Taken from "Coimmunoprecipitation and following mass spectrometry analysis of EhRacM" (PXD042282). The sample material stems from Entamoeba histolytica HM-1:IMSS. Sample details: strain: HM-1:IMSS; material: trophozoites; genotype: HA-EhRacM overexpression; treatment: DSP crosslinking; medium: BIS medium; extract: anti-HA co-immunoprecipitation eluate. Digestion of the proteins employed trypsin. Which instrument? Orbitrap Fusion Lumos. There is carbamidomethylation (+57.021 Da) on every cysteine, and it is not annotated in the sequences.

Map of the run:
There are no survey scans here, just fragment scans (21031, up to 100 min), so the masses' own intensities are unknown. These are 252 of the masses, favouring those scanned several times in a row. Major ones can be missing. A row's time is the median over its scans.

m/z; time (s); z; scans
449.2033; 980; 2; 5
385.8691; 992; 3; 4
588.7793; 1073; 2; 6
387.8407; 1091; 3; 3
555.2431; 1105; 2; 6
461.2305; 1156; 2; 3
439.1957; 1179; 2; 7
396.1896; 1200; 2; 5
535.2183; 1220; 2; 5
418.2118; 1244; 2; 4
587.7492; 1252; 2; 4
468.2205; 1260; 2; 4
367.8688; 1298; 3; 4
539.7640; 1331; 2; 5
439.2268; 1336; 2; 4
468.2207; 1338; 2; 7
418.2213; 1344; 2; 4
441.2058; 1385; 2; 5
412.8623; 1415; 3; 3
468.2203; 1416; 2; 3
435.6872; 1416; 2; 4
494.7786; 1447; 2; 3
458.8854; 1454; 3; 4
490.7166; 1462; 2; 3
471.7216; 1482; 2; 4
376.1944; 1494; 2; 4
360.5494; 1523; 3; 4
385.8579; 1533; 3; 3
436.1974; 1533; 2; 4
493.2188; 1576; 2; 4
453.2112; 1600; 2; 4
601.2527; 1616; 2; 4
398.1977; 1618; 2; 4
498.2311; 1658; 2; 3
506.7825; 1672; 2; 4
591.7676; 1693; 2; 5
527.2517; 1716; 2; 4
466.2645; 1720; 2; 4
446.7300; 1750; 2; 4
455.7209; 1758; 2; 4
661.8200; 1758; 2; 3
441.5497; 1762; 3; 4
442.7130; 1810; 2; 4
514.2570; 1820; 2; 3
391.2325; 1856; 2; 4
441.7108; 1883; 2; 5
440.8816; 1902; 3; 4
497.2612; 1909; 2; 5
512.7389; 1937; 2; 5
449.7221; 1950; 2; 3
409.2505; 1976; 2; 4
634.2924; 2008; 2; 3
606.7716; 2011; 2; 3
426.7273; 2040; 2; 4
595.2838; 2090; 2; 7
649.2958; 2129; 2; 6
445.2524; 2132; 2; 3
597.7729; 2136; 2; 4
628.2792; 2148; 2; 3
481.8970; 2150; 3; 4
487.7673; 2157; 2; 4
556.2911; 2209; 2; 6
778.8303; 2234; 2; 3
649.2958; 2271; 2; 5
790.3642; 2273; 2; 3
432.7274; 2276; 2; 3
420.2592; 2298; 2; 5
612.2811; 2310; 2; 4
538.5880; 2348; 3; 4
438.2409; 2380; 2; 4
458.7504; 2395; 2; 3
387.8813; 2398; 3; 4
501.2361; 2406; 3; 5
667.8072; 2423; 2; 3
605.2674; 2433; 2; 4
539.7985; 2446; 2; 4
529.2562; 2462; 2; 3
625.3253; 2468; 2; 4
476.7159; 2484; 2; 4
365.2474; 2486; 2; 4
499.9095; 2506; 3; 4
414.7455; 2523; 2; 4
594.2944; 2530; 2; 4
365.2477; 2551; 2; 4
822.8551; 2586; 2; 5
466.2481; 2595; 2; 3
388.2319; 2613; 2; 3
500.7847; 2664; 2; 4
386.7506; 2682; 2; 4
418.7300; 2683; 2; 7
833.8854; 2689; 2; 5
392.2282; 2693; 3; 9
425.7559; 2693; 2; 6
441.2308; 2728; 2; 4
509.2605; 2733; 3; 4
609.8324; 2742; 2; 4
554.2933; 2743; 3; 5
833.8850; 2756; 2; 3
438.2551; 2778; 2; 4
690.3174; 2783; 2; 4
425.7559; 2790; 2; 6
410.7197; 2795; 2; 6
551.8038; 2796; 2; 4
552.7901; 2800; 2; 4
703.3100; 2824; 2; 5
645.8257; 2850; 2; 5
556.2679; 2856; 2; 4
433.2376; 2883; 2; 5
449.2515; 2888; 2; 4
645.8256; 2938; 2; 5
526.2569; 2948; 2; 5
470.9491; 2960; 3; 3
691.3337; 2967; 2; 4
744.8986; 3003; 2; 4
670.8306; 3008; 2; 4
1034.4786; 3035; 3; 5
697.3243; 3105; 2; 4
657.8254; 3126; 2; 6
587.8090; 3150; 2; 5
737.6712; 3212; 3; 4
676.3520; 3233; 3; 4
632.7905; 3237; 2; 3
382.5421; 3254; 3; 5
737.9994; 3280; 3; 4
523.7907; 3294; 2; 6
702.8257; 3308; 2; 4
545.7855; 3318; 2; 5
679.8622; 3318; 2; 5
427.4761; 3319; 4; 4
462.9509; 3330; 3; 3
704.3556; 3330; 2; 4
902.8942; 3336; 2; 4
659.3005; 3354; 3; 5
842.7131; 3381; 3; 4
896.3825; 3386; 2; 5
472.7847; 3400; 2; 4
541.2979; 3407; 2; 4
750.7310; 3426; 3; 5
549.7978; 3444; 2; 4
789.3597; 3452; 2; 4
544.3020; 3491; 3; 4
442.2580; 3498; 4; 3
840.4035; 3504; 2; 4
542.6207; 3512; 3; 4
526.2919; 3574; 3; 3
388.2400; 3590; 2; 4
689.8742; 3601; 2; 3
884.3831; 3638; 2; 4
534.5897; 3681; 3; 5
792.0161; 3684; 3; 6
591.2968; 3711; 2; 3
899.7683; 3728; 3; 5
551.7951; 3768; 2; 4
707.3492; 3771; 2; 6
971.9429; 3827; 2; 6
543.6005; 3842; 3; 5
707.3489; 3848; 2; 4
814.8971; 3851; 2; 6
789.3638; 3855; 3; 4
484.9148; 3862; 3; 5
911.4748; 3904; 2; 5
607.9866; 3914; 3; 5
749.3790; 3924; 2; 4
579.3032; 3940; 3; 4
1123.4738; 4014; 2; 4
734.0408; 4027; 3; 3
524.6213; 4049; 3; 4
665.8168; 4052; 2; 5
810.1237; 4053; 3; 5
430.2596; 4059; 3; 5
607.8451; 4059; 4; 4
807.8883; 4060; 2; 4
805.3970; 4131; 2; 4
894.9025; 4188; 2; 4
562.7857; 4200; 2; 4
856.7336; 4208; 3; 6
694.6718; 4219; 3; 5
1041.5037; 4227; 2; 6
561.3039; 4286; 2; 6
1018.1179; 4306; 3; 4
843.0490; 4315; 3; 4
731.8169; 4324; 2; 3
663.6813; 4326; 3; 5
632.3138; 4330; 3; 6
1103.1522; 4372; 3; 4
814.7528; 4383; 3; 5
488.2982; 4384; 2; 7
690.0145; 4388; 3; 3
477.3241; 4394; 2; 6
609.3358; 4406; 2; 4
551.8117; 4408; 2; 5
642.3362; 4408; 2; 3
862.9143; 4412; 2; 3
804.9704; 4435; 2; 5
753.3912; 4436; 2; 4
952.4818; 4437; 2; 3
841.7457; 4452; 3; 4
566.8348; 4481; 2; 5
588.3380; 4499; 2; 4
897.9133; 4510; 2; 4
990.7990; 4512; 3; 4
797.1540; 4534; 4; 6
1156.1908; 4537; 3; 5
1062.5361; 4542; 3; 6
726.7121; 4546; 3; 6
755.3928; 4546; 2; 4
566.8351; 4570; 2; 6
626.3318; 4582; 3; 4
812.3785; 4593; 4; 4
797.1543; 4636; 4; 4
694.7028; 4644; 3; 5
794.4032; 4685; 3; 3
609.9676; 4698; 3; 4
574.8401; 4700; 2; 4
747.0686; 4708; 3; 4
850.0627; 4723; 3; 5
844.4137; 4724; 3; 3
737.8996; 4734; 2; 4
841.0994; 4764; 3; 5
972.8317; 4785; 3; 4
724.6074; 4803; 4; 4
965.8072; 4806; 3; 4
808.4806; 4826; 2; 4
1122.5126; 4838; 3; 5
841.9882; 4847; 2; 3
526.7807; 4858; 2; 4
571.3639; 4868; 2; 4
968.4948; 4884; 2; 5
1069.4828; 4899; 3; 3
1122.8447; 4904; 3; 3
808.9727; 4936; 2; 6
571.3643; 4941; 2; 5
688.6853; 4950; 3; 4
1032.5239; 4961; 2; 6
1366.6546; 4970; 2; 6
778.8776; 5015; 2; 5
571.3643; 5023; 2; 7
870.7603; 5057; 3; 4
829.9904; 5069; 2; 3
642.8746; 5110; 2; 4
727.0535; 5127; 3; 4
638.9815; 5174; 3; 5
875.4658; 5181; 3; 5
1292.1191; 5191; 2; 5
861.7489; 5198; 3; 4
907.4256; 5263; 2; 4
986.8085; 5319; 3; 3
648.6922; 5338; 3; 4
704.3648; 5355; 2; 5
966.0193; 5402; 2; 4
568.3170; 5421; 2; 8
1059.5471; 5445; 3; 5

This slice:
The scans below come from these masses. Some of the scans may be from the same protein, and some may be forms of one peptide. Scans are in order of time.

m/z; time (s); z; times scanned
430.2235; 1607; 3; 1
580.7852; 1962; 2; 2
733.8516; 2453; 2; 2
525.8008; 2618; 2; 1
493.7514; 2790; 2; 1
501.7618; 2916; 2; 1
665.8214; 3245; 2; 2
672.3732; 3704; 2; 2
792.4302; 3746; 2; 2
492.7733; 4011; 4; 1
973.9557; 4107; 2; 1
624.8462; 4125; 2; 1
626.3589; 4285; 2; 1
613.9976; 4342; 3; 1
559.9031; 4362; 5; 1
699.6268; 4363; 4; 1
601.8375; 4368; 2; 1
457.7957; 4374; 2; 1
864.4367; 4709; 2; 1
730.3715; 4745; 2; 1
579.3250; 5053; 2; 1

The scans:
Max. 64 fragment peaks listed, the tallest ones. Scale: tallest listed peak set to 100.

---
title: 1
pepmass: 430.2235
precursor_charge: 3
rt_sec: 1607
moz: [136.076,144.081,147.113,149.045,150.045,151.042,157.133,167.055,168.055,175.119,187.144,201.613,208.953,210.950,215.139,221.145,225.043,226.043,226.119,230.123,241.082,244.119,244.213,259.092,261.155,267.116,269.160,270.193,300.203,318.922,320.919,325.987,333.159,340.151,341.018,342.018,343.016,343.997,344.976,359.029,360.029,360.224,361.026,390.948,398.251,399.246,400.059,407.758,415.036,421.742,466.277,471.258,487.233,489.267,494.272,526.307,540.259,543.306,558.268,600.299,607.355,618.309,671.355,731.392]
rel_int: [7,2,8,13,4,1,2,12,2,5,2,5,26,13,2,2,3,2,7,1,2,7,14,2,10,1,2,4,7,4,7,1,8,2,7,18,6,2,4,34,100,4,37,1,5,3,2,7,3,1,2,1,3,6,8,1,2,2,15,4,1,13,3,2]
What each peak is:
ion	m/z
y1	147.113
y2	261.155
y3	360.224
y4	489.267
y5	618.309
y6	731.392
b3	333.159
b5	487.233
b5++	244.119
b6	558.268
b7	671.355
y4-H2O	471.258
y5-H2O	600.299
b3-CH4SO	269.160
b6-CH4SO	494.272
b6-H2O	540.259
b7-CH4SO	607.355
Sequence: KGM(+15.99)PGAIEEVNK - very strong
From: Cysteine synthase A, putative (EHI_160930, A0A8U0WQ22)

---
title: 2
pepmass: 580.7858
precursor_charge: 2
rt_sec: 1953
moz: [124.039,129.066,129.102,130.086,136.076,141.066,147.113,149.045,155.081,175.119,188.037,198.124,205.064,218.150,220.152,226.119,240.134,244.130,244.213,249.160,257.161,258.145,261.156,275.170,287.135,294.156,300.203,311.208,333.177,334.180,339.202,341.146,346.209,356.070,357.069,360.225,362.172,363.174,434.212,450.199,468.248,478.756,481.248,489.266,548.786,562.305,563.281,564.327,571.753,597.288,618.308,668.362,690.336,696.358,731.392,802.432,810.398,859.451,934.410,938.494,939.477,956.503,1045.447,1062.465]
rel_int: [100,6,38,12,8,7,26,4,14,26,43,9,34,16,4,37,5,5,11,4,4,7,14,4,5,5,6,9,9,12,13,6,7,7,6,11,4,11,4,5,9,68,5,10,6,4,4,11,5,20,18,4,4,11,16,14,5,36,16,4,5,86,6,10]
Against scan 1, the neutral mass is about 128.09 Da lighter. Recurring here: that scan's y1, y2, y3, y4, y5 and y6. Shifted by that mass: scan 1's b3 to 205.064 (b2 here).
What each peak is:
ion	m/z
y1	147.113
y2	261.156
y3	360.225
y4	489.266
y5	618.308
y6	731.392
y7	802.432
y8	859.451
y9	956.503
y9++	478.756
b2	205.064
y1-H2O	129.102
y1-NH3	130.086
y2-NH3	244.130
y9-H2O	938.494
y9-NH3	939.477
b2-CH4SO	141.066
precursor-CH4SO++	548.786
int PGA	226.119
int PGAI	339.202
int PGAIE	468.248
int PGAIEE	597.288
Sequence: GM(+15.99)PGAIEEVNK - very strong
From: Cysteine synthase A, putative (EHI_160930, A0A8U0WQ22)

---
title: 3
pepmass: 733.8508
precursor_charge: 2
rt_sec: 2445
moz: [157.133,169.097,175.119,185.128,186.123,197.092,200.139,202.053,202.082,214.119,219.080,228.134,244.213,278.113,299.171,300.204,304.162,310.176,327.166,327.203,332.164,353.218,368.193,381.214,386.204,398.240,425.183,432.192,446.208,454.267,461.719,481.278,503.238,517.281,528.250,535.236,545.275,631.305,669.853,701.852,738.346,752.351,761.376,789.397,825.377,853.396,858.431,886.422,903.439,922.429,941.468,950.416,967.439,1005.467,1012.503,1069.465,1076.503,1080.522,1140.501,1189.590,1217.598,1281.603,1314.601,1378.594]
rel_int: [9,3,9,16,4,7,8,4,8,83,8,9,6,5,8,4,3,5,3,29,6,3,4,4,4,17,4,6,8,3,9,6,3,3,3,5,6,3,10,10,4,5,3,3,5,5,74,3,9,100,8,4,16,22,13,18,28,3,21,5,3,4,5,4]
What each peak is:
ion	m/z
y1	175.119
y2	304.162
y6	738.346
y7	825.377
y8	922.429
y8++	461.719
y9	1069.465
y9++	535.236
y10	1140.501
b2	214.119
b3	327.203
b4	398.240
b5	545.275
y3-NH3	386.204
y7-CH4SO	761.376
y8-CH4SO	858.431
y9-CH4SO	1005.467
y9-CH4SO++	503.238
y10-CH4SO	1076.503
y11-CH4SO	1189.590
b2-NH3	197.092
b3-NH3	310.176
b4-NH3	381.214
b5-CH4SO	481.278
b5-NH3	528.250
a2	186.123
a5	517.281
precursor-CH4SO++	701.852
int IA-CO	157.133
int IA	185.128
int NI-CO	200.139
int AM(+15.99)	219.080
int NI	228.134
int NIA	299.171
int IAM(+15.99)	332.164
int NIAM(+15.99)	446.208
Sequence: VNIAM(+15.99)PSTM(+15.99)SVER - very strong
From: Cysteine synthase A, putative (EHI_160930, A0A8U0WQ22)

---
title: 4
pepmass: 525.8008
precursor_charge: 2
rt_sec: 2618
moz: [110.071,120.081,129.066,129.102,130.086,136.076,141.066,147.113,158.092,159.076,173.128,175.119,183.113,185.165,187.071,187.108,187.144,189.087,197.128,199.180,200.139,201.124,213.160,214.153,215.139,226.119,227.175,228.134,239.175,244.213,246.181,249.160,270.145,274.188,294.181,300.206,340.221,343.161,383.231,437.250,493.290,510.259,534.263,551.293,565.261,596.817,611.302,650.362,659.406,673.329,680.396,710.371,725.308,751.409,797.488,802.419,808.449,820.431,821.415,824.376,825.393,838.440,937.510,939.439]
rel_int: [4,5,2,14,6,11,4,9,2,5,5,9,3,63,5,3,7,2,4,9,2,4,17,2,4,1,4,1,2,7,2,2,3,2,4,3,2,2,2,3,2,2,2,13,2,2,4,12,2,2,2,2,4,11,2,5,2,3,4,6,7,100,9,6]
What each peak is:
ion	m/z
y1	175.119
y2	274.188
y3	437.250
y4	551.293
y5	650.362
y6	751.409
y7	838.440
y8	937.510
b2	213.160
y1-NH3	158.092
y4-NH3	534.263
y7-H2O	820.431
y7-NH3	821.415
b4-H2O	383.231
a2	185.165
int TV-CO	173.128
int TV-H2O	183.113
int VS	187.108
int ST	189.087
int TV	201.124
imm(Y)	136.076
Sequence: LVSTVNYVR - very strong
From: Wntless-like transmembrane domain-containing protein (EHI_137920, C4LZF3)
Probably mixed in: INDVTTDFK, 2+, precursor 526.77. Ions: y1 147.113, b2 228.134, y2 294.181, b3 343.161, y4 510.259, y5 611.302, y6 710.371, y7 825.393, y8 939.439

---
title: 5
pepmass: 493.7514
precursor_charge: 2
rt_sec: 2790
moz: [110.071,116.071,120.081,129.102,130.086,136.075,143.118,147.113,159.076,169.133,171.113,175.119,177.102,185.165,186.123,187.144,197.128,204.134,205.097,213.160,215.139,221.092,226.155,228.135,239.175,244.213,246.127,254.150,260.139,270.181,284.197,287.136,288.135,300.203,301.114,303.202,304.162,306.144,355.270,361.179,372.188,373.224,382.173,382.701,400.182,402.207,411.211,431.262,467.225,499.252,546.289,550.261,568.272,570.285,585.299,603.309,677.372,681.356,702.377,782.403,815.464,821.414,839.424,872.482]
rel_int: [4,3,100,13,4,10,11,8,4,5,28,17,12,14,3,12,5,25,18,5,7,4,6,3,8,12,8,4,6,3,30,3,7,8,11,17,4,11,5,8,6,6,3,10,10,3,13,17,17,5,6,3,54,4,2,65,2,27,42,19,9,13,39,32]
What each peak is:
ion	m/z
y1	175.119
y2	304.162
y3	467.225
y4	568.272
y5	681.356
y6	782.403
y7	839.424
b2	205.097
b3	306.144
y2-NH3	287.136
y4-H2O	550.261
y6-H2O++	382.701
y7-H2O	821.414
y7-H2O++	411.211
b3-H2O	288.135
a2	177.102
int GT	159.076
int TL-CO	187.144
int TL-H2O	197.128
int TL	215.139
imm(F)	120.081
imm(Y)	136.075
Sequence: FGTLTYER - very strong
From: Wntless-like transmembrane domain-containing protein (EHI_137920, C4LZF3)

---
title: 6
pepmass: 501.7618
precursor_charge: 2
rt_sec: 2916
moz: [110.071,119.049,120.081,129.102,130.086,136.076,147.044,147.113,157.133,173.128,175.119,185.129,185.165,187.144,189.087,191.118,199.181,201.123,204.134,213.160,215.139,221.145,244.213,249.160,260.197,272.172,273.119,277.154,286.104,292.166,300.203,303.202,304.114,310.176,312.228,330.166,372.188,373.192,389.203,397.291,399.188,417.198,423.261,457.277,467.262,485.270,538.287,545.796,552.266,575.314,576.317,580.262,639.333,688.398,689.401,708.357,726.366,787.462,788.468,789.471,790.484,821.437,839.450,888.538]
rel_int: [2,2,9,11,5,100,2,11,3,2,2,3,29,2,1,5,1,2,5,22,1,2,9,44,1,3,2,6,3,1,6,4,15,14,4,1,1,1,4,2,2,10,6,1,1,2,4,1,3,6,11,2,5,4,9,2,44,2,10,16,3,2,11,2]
What each peak is:
ion	m/z
y1	147.113
y2	310.176
y3	423.261
y4	538.287
y5	639.333
y6	726.366
y7	839.450
b2	277.154
b5	580.262
y1-H2O	129.102
y1-NH3	130.086
y2-H2O	292.166
y6-H2O	708.357
y7-H2O	821.437
a2	249.160
a5	552.266
int LS-CO	173.128
int ST	189.087
int LS	201.123
int STD-H2O	286.104
int STD	304.114
int TDL	330.166
int LSTD	417.198
imm(Y)	136.076
Sequence: YLSTDLYK - very strong
From: Cysteine synthase A, putative (EHI_160930, A0A8U0WQ22)
Probably mixed in: IVVLGSGAVGK, 2+, precursor 500.31. Ions: y2 204.134, b2 213.160, y3 303.202, b3 312.228, y7 575.314, y8 688.398, y9 787.462

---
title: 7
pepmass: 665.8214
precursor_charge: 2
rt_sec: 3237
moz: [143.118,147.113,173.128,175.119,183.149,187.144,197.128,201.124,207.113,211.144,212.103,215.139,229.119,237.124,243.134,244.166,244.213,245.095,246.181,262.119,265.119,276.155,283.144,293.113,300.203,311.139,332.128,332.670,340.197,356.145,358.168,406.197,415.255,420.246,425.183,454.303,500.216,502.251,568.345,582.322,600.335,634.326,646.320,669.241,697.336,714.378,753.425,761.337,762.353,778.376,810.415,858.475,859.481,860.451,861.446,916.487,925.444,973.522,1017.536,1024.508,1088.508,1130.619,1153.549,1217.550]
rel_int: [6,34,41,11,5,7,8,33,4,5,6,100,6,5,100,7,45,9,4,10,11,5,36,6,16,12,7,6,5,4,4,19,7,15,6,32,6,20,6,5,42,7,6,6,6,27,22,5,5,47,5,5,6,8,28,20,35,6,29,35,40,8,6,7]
What each peak is:
ion	m/z
y1	147.113
y2	246.181
y4	420.246
y6++	332.670
y7	778.376
y8	925.444
y9	1088.508
y10	1217.550
b2	243.134
b3	406.197
y6-CH4SO	600.335
y6-H2O	646.320
y7-CH4SO	714.378
y8-CH4SO	861.446
y9-CH4SO	1024.508
y10-CH4SO	1153.549
a2	215.139
int PM(+15.99)S	332.128
int YFN	425.183
Sequence: LEYFNPM(+15.99)SSVK - very strong
From: Cysteine synthase A, putative (EHI_160930, A0A8U0WQ22)

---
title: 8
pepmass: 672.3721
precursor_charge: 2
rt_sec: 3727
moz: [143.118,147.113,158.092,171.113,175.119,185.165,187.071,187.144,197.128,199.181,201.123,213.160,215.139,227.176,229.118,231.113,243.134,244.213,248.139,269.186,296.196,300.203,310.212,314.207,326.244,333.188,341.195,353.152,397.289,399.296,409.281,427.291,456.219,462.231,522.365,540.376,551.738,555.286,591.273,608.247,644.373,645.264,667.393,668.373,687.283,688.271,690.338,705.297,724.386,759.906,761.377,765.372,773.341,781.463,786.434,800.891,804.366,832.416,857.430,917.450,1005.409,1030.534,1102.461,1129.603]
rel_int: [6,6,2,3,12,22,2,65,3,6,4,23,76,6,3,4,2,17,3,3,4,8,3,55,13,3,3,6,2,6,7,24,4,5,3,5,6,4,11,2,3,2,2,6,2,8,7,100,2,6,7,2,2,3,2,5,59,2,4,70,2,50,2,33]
What each peak is:
ion	m/z
y1	175.119
y5	608.247
y6	705.297
y6++	353.152
y7	804.366
y8	917.450
y9	1030.534
y10	1129.603
b2	215.139
b3	314.207
b4	427.291
b5	540.376
y1-NH3	158.092
y6-H2O	687.283
y6-NH3	688.271
b2-H2O	197.128
b3-H2O	296.196
b4-H2O	409.281
b5-H2O	522.365
a2	187.144
a4	399.296
int IV-CO	185.165
int GE	187.071
int II-CO	199.181
int IV	213.160
int II	227.176
int IVP	310.212
int IVI	326.244
Sequence: TIVIIVPSCGER - very strong
From: Cysteine synthase A, putative (EHI_160930, A0A8U0WQ22)

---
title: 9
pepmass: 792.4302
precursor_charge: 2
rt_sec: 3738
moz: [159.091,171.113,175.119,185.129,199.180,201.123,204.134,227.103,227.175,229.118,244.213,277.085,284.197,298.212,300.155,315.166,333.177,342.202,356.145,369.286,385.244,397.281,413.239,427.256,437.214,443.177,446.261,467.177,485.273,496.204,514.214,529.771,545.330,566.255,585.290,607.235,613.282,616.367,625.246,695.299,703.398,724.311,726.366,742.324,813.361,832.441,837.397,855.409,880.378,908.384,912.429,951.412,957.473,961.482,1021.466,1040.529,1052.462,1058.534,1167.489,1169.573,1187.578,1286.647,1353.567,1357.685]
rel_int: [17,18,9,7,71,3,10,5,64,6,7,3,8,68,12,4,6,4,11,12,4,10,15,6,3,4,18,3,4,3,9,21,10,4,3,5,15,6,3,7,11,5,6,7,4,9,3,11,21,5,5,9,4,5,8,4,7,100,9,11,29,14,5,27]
What each peak is:
ion	m/z
y2	204.134
y3	333.177
y4	446.261
y5	545.330
y6	616.367
y7	703.398
y8	832.441
y9	961.482
y10	1058.534
y10++	529.771
y11	1187.578
y12	1286.647
y13	1357.685
b2	227.175
b3	298.212
b4	397.281
y3-H2O	315.166
y10-H2O	1040.529
y11-H2O	1169.573
y11-H2O++	585.290
a2	199.180
a4	369.286
int AV	171.113
int IA	185.129
int VE-CO	201.123
int EP	227.103
int VE	229.118
int IAV	284.197
int AVE	300.155
int VLE	342.202
int EPE	356.145
int IAVE	413.239
int PEES	443.177
int PEESA	514.214
int PEESAV	613.282
Sequence: IIAVEPEESAVLEGK - very strong
From: Cysteine synthase A, putative (EHI_160930, A0A8U0WQ22)

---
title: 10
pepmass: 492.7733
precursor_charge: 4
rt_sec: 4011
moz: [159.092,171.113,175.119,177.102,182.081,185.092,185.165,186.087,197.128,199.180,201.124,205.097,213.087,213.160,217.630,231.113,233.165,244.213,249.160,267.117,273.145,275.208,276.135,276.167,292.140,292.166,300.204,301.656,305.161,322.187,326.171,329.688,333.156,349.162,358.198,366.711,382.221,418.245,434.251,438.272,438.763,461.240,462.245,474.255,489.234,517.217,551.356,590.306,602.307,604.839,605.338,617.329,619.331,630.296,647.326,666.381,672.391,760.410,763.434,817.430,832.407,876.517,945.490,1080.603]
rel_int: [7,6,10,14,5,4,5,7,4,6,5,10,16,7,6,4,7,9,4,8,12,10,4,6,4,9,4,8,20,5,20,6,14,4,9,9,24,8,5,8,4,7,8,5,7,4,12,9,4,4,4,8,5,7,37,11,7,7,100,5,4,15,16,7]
What each peak is:
ion	m/z
y2	275.208
y3	438.272
y4	551.356
y5	666.381
y6	763.434
y6++	382.221
y7	876.517
y7++	438.763
y9	1080.603
y11++	604.839
y17+++	605.338
b3	292.140
b4	349.162
b5	462.245
b6	590.306
b7	647.326
b8	760.410
b9	817.430
b11	945.490
b7-NH3	630.296
a5	434.251
a7	619.331
int GI	171.113
int GF-CO	177.102
int PD-CO	185.092
int QG	186.087
int GF	205.097
int PD	213.087
int AGF	276.135
int YK	292.166
int IPD	326.171
int GAGF	333.156
int PDIY	489.234
int PDIYK	617.329
Sequence: GPHGIQGIGAGFIPDIYKK - very strong
From: Cysteine synthase A, putative (EHI_160930, A0A8U0WQ22)

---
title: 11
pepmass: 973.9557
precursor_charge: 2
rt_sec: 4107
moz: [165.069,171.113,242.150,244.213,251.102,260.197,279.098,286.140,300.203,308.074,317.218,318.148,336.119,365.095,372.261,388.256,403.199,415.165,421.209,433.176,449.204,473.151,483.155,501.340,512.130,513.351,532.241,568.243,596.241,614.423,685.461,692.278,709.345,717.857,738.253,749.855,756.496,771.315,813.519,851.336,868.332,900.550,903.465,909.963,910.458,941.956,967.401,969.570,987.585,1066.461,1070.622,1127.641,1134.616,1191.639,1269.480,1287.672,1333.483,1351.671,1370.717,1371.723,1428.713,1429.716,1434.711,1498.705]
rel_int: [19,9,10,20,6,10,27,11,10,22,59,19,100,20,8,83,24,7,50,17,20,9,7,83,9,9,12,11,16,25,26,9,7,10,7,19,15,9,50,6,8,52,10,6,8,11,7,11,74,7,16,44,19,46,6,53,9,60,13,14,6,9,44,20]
What each peak is:
ion	m/z
y2	260.197
y3	317.218
y4	388.256
y5	501.340
y6	614.423
y7	685.461
y8	756.496
y9	813.519
y10	900.550
y11	987.585
y12	1134.616
y13	1191.639
y14	1351.671
y15	1498.705
y15++	749.855
b2	279.098
b3	336.119
b4	449.204
b5	596.241
b13	1333.483
y11-H2O	969.570
y12-CH4SO	1070.622
y13-CH4SO	1127.641
y14-CH4SO	1287.672
y15-CH4SO	1434.711
y15-CH4SO++	717.857
b5-CH4SO	532.241
b6-H2O	738.253
b13-CH4SO	1269.480
a2	251.102
a4	421.209
a5	568.243
precursor-CH4SO++	941.956
int GI	171.113
int LAG	242.150
int DGI	286.140
int M(+15.99)C	308.074
int GIM(+15.99)	318.148
int M(+15.99)CG	365.095
int DGIM(+15.99)	433.176
int M(+15.99)CGM(+15.99)	512.130
Sequence: YDGIM(+15.99)CGM(+15.99)SSGAAILAGLK - very strong
From: Cysteine synthase A, putative (EHI_160930, A0A8U0WQ22)

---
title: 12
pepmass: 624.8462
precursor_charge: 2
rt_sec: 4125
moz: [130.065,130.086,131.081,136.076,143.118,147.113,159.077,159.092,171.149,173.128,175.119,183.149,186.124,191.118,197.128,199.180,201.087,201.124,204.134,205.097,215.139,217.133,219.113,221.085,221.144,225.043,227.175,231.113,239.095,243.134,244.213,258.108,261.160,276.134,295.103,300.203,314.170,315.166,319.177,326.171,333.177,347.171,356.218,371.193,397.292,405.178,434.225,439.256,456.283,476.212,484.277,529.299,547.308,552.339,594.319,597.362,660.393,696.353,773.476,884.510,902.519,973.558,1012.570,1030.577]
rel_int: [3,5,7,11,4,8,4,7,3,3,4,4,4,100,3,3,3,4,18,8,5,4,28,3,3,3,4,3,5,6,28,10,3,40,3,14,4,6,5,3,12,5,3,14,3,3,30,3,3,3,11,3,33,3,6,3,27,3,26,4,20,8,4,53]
What each peak is:
ion	m/z
y1	147.113
y2	204.134
y3	333.177
y4	434.225
y5	547.308
y6	660.393
y7	773.476
y8	902.519
y9	973.558
y10	1030.577
b2	219.113
b3	276.134
b4	347.171
b5	476.212
y1-NH3	130.086
y2-H2O	186.124
y3-H2O	315.166
y5-H2O	529.299
y8-H2O	884.510
y10-H2O	1012.570
a2	191.118
a4	319.177
int LT-H2O	197.128
int LI-CO	199.180
int AE	201.087
int FG	205.097
int LT	215.139
int LI	227.175
int EL	243.134
int GAE	258.108
int AEL	314.170
int ELI	356.218
int GAEL	371.193
int FGAE	405.178
Sequence: AFGAELILTEGK - very strong
From: Cysteine synthase A, putative (EHI_160930, A0A8U0WQ22)

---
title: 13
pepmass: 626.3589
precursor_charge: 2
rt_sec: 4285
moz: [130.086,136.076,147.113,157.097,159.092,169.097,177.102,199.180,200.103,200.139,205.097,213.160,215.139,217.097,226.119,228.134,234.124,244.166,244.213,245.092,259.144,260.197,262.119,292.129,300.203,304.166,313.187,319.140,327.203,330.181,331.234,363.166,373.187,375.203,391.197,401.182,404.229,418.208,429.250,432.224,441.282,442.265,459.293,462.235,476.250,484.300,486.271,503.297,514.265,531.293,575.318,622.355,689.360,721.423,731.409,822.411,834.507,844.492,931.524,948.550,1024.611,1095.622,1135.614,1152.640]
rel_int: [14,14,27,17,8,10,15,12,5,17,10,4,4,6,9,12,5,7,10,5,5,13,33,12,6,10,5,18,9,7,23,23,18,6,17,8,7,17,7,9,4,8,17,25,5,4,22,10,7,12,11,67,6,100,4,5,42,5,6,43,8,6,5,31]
What each peak is:
ion	m/z
y1	147.113
y2	260.197
y3	331.234
y4	459.293
y5	622.355
y6	721.423
y7	834.507
y8	948.550
y9	1095.622
y10	1152.640
b2	157.097
b3	304.166
b4	418.208
b5	531.293
y1-NH3	130.086
y4-H2O	441.282
y4-NH3	442.265
y8-NH3	931.524
y10-NH3	1135.614
b4-NH3	401.182
b5-NH3	514.265
a5	503.297
int GF-CO	177.102
int QA	200.103
int NI-CO	200.139
int GF	205.097
int IV	213.160
int NI	228.134
int FN-CO	234.124
int FN	262.119
int YQ	292.129
int QAI	313.187
int GFN	319.140
int NIV	327.203
int YQA	363.166
int FNI	375.203
int VYQ	391.197
int GFNI	432.224
int VYQA	462.235
int YQAI	476.250
imm(Y)	136.076
Sequence: VGFNIVYQAIK - very strong
From: Cysteine synthase A, putative (EHI_160930, A0A8U0WQ22)

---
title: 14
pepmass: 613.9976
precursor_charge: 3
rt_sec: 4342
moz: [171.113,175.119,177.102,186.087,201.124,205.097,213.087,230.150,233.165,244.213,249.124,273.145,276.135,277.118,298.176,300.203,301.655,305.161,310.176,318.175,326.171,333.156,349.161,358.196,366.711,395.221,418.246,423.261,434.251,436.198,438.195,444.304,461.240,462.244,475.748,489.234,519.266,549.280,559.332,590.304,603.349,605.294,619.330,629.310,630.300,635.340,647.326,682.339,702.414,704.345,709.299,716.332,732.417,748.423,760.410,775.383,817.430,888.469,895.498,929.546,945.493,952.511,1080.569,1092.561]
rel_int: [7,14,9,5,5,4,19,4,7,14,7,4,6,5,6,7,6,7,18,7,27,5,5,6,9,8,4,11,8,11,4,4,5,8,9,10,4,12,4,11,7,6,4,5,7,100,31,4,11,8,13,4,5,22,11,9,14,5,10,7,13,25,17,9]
Compared with scan 10, this peptide measures about 128.09 Da lighter. Recurring here: that scan's b4, b5, b6, b7, b8, b9 and b11. Shifted by that mass, divided by the ion's charge: scan 10's y3 to 310.176 (y2 here), y4 to 423.261 (y3 here), y6 to 635.340 (y5 here), y6++ to 318.175 (y5++ here), y7 to 748.423 (y6 here).
What each peak is:
ion	m/z
y2	310.176
y3	423.261
y5	635.340
y5++	318.175
y6	748.423
y7	895.498
y8	952.511
y10	1080.569
b4	349.161
b5	462.244
b6	590.304
b7	647.326
b8	760.410
b9	817.430
b10	888.469
b11	945.493
b12	1092.561
b7-H2O	629.310
b7-NH3	630.300
a5	434.251
a7	619.330
a8	732.417
int GI	171.113
int GF-CO	177.102
int QG	186.087
int GF	205.097
int PD	213.087
int AGF	276.135
int IPD	326.171
int GAGF	333.156
int PDIY	489.234
Sequence: GPHGIQGIGAGFIPDIYK - very strong
From: Cysteine synthase A, putative (EHI_160930, A0A8U0WQ22)

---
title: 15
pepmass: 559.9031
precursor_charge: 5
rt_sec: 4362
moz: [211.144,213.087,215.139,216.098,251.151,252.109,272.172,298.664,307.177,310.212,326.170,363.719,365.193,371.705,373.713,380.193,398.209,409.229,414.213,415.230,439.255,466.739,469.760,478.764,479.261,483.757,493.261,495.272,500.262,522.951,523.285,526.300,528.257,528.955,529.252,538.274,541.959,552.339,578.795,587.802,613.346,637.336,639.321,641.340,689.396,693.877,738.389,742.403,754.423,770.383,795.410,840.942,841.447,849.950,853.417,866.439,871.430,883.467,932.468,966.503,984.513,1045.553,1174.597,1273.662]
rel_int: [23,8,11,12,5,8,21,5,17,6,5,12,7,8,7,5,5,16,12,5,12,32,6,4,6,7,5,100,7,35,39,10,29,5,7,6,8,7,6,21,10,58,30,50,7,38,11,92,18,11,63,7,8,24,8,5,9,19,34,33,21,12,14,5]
What each peak is:
ion	m/z
y2	272.172
y3	409.229
y4	538.274
y5	639.321
y6	738.389
y7	795.410
y7++	398.209
y8	932.468
y8++	466.739
y9	1045.553
y9++	523.285
y10	1174.597
y10++	587.802
y11	1273.662
y11++	637.336
y12++	693.877
y13++	742.403
y13+++	495.272
y14+++	528.955
y16++	849.950
b3	414.213
b4	528.257
b5	641.340
b6	754.423
b7	883.467
b8	984.513
y10-H2O++	578.795
y16-H2O++	840.942
b7-NH3	866.439
b8-H2O	966.503
b8-H2O++	483.757
a4	500.262
a5	613.346
int PL	211.144
int TI	215.139
int GGT	216.098
int LH	251.151
int HN	252.109
int PLV	310.212
int HNI	365.193
int ELH	380.193
int PLVE	439.255
int VELH	479.261
int PLVEL	552.339
int PLVELH	689.396
y16-H2O++ isotope	841.447
Sequence: IYHNILETIGGTPLVELHGVTEHPR - very strong
From: Cysteine synthase A, putative (EHI_160930, A0A8U0WQ22)

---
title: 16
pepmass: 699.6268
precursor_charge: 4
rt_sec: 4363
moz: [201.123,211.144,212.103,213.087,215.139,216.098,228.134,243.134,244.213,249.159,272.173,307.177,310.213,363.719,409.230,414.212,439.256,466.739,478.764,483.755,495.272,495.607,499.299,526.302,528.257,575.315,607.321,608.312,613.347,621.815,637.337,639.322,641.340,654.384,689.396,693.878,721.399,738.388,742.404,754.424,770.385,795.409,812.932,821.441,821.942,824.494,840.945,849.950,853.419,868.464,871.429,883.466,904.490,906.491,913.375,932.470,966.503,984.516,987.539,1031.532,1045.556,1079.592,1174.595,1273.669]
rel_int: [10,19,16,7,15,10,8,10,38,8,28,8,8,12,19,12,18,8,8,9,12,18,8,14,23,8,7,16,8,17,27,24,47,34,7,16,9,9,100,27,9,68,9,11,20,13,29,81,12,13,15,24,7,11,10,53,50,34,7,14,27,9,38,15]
Same neutral mass as scan 15, at another charge and at about the same time. Recurring here: that scan's y9, y10, y11, y11++, y12++, y13++, y13+++ and y16++.
What each peak is:
ion	m/z
y2	272.173
y3	409.230
y5	639.322
y6	738.388
y7	795.409
y8	932.470
y8++	466.739
y9	1045.556
y10	1174.595
y11	1273.669
y11++	637.337
y12++	693.878
y13++	742.404
y13+++	495.272
y15++	821.441
y16++	849.950
y17++	906.491
b3	414.212
b4	528.257
b5	641.340
b6	754.424
b7	883.466
b8	984.516
y15-NH3++	812.932
y16-H2O++	840.945
b8-H2O	966.503
b8-H2O++	483.755
b9-H2O	1079.592
a2	249.159
a5	613.347
int VT	201.123
int PL	211.144
int TI	215.139
int GGT	216.098
int NI	228.134
int LE	243.134
int PLV	310.213
int PLVE	439.256
int PLVELH	689.396
y13+++ isotope	495.607
y15++ isotope	821.942
Sequence: IYHNILETIGGTPLVELHGVTEHPR - very strong
From: Cysteine synthase A, putative (EHI_160930, A0A8U0WQ22)

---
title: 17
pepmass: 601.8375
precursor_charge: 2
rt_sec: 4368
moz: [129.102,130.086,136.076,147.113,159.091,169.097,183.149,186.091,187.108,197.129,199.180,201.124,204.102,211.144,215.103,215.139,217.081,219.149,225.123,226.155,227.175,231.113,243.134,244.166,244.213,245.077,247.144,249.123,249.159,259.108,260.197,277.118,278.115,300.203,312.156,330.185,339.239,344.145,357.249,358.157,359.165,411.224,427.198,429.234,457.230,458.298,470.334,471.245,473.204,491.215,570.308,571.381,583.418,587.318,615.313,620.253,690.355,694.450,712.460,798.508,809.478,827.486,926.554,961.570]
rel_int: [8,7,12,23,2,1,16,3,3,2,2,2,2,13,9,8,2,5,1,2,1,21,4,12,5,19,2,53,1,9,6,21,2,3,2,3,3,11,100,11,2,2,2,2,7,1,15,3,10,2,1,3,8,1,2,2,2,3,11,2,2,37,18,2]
What each peak is:
ion	m/z
y1	147.113
y2	260.197
y3	357.249
y4	470.334
y5	583.418
y6	712.460
y7	827.486
y8	926.554
b2	277.118
b4	491.215
b5	620.253
y1-H2O	129.102
y1-NH3	130.086
y3-H2O	339.239
y6-H2O	694.450
y7-H2O	809.478
b2-H2O	259.108
b4-H2O	473.204
a2	249.123
int IP-CO	183.149
int VD-CO	187.108
int II-CO	199.180
int IP	211.144
int VD	215.103
int EI-CO	215.139
int DE-CO	217.081
int FV-CO	219.149
int EI-H2O	225.123
int II	227.175
int EI	243.134
int DE	245.077
int FV	247.144
int VDE	344.145
int VDEI	457.230
int DEII	471.245
Sequence: EFVDEIIPIK - very strong
From: Cysteine synthase A, putative (EHI_160930, A0A8U0WQ22)

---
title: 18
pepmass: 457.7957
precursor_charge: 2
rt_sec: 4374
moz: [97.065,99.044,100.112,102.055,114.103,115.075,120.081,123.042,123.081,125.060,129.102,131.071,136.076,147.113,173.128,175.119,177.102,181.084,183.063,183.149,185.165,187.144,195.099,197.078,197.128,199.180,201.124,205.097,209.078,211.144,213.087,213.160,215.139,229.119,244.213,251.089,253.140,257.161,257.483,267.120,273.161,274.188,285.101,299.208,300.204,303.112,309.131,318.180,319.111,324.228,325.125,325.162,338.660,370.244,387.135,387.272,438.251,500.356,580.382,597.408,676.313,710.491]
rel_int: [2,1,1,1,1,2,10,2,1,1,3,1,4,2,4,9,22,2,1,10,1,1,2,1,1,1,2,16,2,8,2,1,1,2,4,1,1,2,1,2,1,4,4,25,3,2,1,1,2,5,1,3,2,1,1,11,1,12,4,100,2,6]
What each peak is:
ion	m/z
y1	175.119
y2	274.188
y3	387.272
y4	500.356
y5	597.408
y5++	299.208
y6	710.491
b2	205.097
b3	318.180
y2-NH3	257.161
y3-NH3	370.244
y5-NH3	580.382
a2	177.102
int IP-CO	183.149
int IV-CO	185.165
int IP	211.144
int IV	213.160
int IPL	324.228
imm(F)	120.081
Sequence: GFIPLIVR - very strong
From: Wntless-like transmembrane domain-containing protein (EHI_137920, C4LZF3)

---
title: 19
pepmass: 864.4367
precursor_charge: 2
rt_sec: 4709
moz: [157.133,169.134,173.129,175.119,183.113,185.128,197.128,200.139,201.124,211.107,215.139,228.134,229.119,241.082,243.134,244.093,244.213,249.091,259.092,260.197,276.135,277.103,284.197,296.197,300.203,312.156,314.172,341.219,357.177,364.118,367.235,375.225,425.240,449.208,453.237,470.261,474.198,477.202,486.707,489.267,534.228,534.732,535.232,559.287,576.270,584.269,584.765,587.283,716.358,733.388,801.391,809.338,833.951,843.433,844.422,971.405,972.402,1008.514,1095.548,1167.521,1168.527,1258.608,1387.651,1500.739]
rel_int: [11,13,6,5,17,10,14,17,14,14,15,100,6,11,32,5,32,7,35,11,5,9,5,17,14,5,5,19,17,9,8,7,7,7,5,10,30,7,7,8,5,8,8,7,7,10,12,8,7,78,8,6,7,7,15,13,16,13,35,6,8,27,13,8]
What each peak is:
ion	m/z
y2	260.197
y3	375.225
y4	489.267
y6	733.388
y8	1008.514
y9	1095.548
y10	1258.608
y11	1387.651
y12	1500.739
b2	228.134
b3	341.219
b4	470.261
y6-NH3	716.358
y7-H2O	843.433
y7-NH3	844.422
b2-NH3	211.107
b4-NH3	453.237
a2	200.139
int DI-CO	201.124
int LE-CO	215.139
int DI	229.119
int LE	243.134
int FQ	276.135
int NLE	357.177
int PFND	474.198
int PFNDI	587.283
Sequence: LNLEYSFQPFNDIK - very strong
From: Wntless-like transmembrane domain-containing protein (EHI_137920, C4LZF3)

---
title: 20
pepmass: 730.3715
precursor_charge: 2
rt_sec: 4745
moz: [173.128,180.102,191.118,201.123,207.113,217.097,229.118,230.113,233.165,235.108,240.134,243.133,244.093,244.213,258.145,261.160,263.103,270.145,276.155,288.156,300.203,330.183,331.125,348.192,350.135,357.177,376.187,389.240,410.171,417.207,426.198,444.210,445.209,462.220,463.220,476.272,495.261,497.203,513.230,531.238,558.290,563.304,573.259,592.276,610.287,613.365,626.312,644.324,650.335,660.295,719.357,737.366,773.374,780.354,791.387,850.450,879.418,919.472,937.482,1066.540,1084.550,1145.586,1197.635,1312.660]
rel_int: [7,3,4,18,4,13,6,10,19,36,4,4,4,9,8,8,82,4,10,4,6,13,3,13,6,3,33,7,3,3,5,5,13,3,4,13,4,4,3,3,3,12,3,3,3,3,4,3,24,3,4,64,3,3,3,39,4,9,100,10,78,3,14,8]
What each peak is:
ion	m/z
y2	276.155
y3	389.240
y4	476.272
y5	563.304
y6	650.335
y7	737.366
y8	850.450
y9	937.482
y10	1084.550
y11	1197.635
y12	1312.660
b2	263.103
b3	376.187
b5	610.287
y2-H2O	258.145
y7-H2O	719.357
y9-H2O	919.472
y10-H2O	1066.540
b5-H2O	592.276
b8-H2O	879.418
a2	235.108
a3	348.192
int SL-CO	173.128
int SL	201.123
int DI	229.118
int IF-CO	233.165
int LE	243.133
int IF	261.160
int SLS-H2O	270.145
int SLS	288.156
int DIFS	463.220
Sequence: FDIFSLSSSSLEK - very strong
From: Wntless-like transmembrane domain-containing protein (EHI_137920, C4LZF3)

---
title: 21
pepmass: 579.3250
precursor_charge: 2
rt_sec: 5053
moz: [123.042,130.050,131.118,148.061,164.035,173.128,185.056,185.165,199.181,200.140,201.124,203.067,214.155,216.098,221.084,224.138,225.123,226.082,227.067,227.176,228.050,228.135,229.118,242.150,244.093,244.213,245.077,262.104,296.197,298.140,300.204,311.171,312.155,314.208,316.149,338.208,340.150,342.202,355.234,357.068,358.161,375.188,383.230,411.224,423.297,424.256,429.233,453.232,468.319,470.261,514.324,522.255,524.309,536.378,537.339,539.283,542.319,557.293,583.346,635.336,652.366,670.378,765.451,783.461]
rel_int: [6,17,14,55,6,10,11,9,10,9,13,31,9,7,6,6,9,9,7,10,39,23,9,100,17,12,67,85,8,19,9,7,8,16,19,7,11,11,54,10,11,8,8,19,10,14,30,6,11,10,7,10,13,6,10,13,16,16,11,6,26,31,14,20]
What each peak is:
ion	m/z
y1	148.061
y2	262.104
y3	375.188
b2	242.150
b3	355.234
b4	468.319
b5	583.346
b6	670.378
b7	783.461
y1-H2O	130.050
y2-H2O	244.093
y2-NH3	245.077
y3-NH3	358.161
y4-H2O	470.261
y5-H2O	557.293
b2-H2O	224.138
b2-NH3	225.123
b3-NH3	338.208
b6-H2O	652.366
b7-H2O	765.451
a2	214.155
int SL-CO	173.128
int DS-H2O	185.056
int IL-CO	199.181
int LN-CO	200.140
int SL	201.124
int DS	203.067
int IL	227.176
int LN	228.135
int LD	229.118
int SLL-H2O	296.197
int LDS-H2O	298.140
int SLL	314.208
int LDS	316.149
int ILD	342.202
int ILDS	429.233
Sequence: IQILDSLLNE - very strong
From: Cysteine synthase A, putative (EHI_160930, A0A8U0WQ22)

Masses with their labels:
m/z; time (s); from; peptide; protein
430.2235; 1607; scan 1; KGM(+15.99)PGAIEEVNK; Cysteine synthase A, putative (A0A8U0WQ22)
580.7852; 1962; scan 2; GM(+15.99)PGAIEEVNK; Cysteine synthase A, putative (A0A8U0WQ22)
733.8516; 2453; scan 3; VNIAM(+15.99)PSTM(+15.99)SVER; Cysteine synthase A, putative (A0A8U0WQ22)
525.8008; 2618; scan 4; LVSTVNYVR; Wntless-like transmembrane domain-containing protein (C4LZF3)
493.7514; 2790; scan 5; FGTLTYER; Wntless-like transmembrane domain-containing protein (C4LZF3)
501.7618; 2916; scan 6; YLSTDLYK; Cysteine synthase A, putative (A0A8U0WQ22)
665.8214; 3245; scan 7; LEYFNPM(+15.99)SSVK; Cysteine synthase A, putative (A0A8U0WQ22)
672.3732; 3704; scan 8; TIVIIVPSCGER; Cysteine synthase A, putative (A0A8U0WQ22)
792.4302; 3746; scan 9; IIAVEPEESAVLEGK; Cysteine synthase A, putative (A0A8U0WQ22)
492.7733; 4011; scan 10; GPHGIQGIGAGFIPDIYKK; Cysteine synthase A, putative (A0A8U0WQ22)
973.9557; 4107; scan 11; YDGIM(+15.99)CGM(+15.99)SSGAAILAGLK; Cysteine synthase A, putative (A0A8U0WQ22)
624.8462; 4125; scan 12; AFGAELILTEGK; Cysteine synthase A, putative (A0A8U0WQ22)
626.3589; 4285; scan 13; VGFNIVYQAIK; Cysteine synthase A, putative (A0A8U0WQ22)
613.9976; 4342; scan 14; GPHGIQGIGAGFIPDIYK; Cysteine synthase A, putative (A0A8U0WQ22)
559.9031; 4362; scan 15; IYHNILETIGGTPLVELHGVTEHPR; Cysteine synthase A, putative (A0A8U0WQ22)
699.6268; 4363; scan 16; IYHNILETIGGTPLVELHGVTEHPR; Cysteine synthase A, putative (A0A8U0WQ22)
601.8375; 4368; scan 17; EFVDEIIPIK; Cysteine synthase A, putative (A0A8U0WQ22)
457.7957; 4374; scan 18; GFIPLIVR; Wntless-like transmembrane domain-containing protein (C4LZF3)
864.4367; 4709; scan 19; LNLEYSFQPFNDIK; Wntless-like transmembrane domain-containing protein (C4LZF3)
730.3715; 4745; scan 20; FDIFSLSSSSLEK; Wntless-like transmembrane domain-containing protein (C4LZF3)
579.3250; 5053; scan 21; IQILDSLLNE; Cysteine synthase A, putative (A0A8U0WQ22)

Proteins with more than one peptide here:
- Scans 1, 2, 3, 6, 7, 8, 9, 10, 11, 12, 13, 14, 15, 16, 17 and 21: 15 peptides of Cysteine synthase A, putative (EHI_160930, A0A8U0WQ22). These scans cover residues 13-37, 48-58, 61-71, 104-116, 122-145, 213-227, 230-258, 272-290, 301-320 and 328-337 of its 337 residues.
- Scans 4, 5, 18, 19 and 20: 5 peptides of Wntless-like transmembrane domain-containing protein (EHI_137920, C4LZF3). These scans cover residues 126-148, 175-195 and 313-320 of its 496 residues.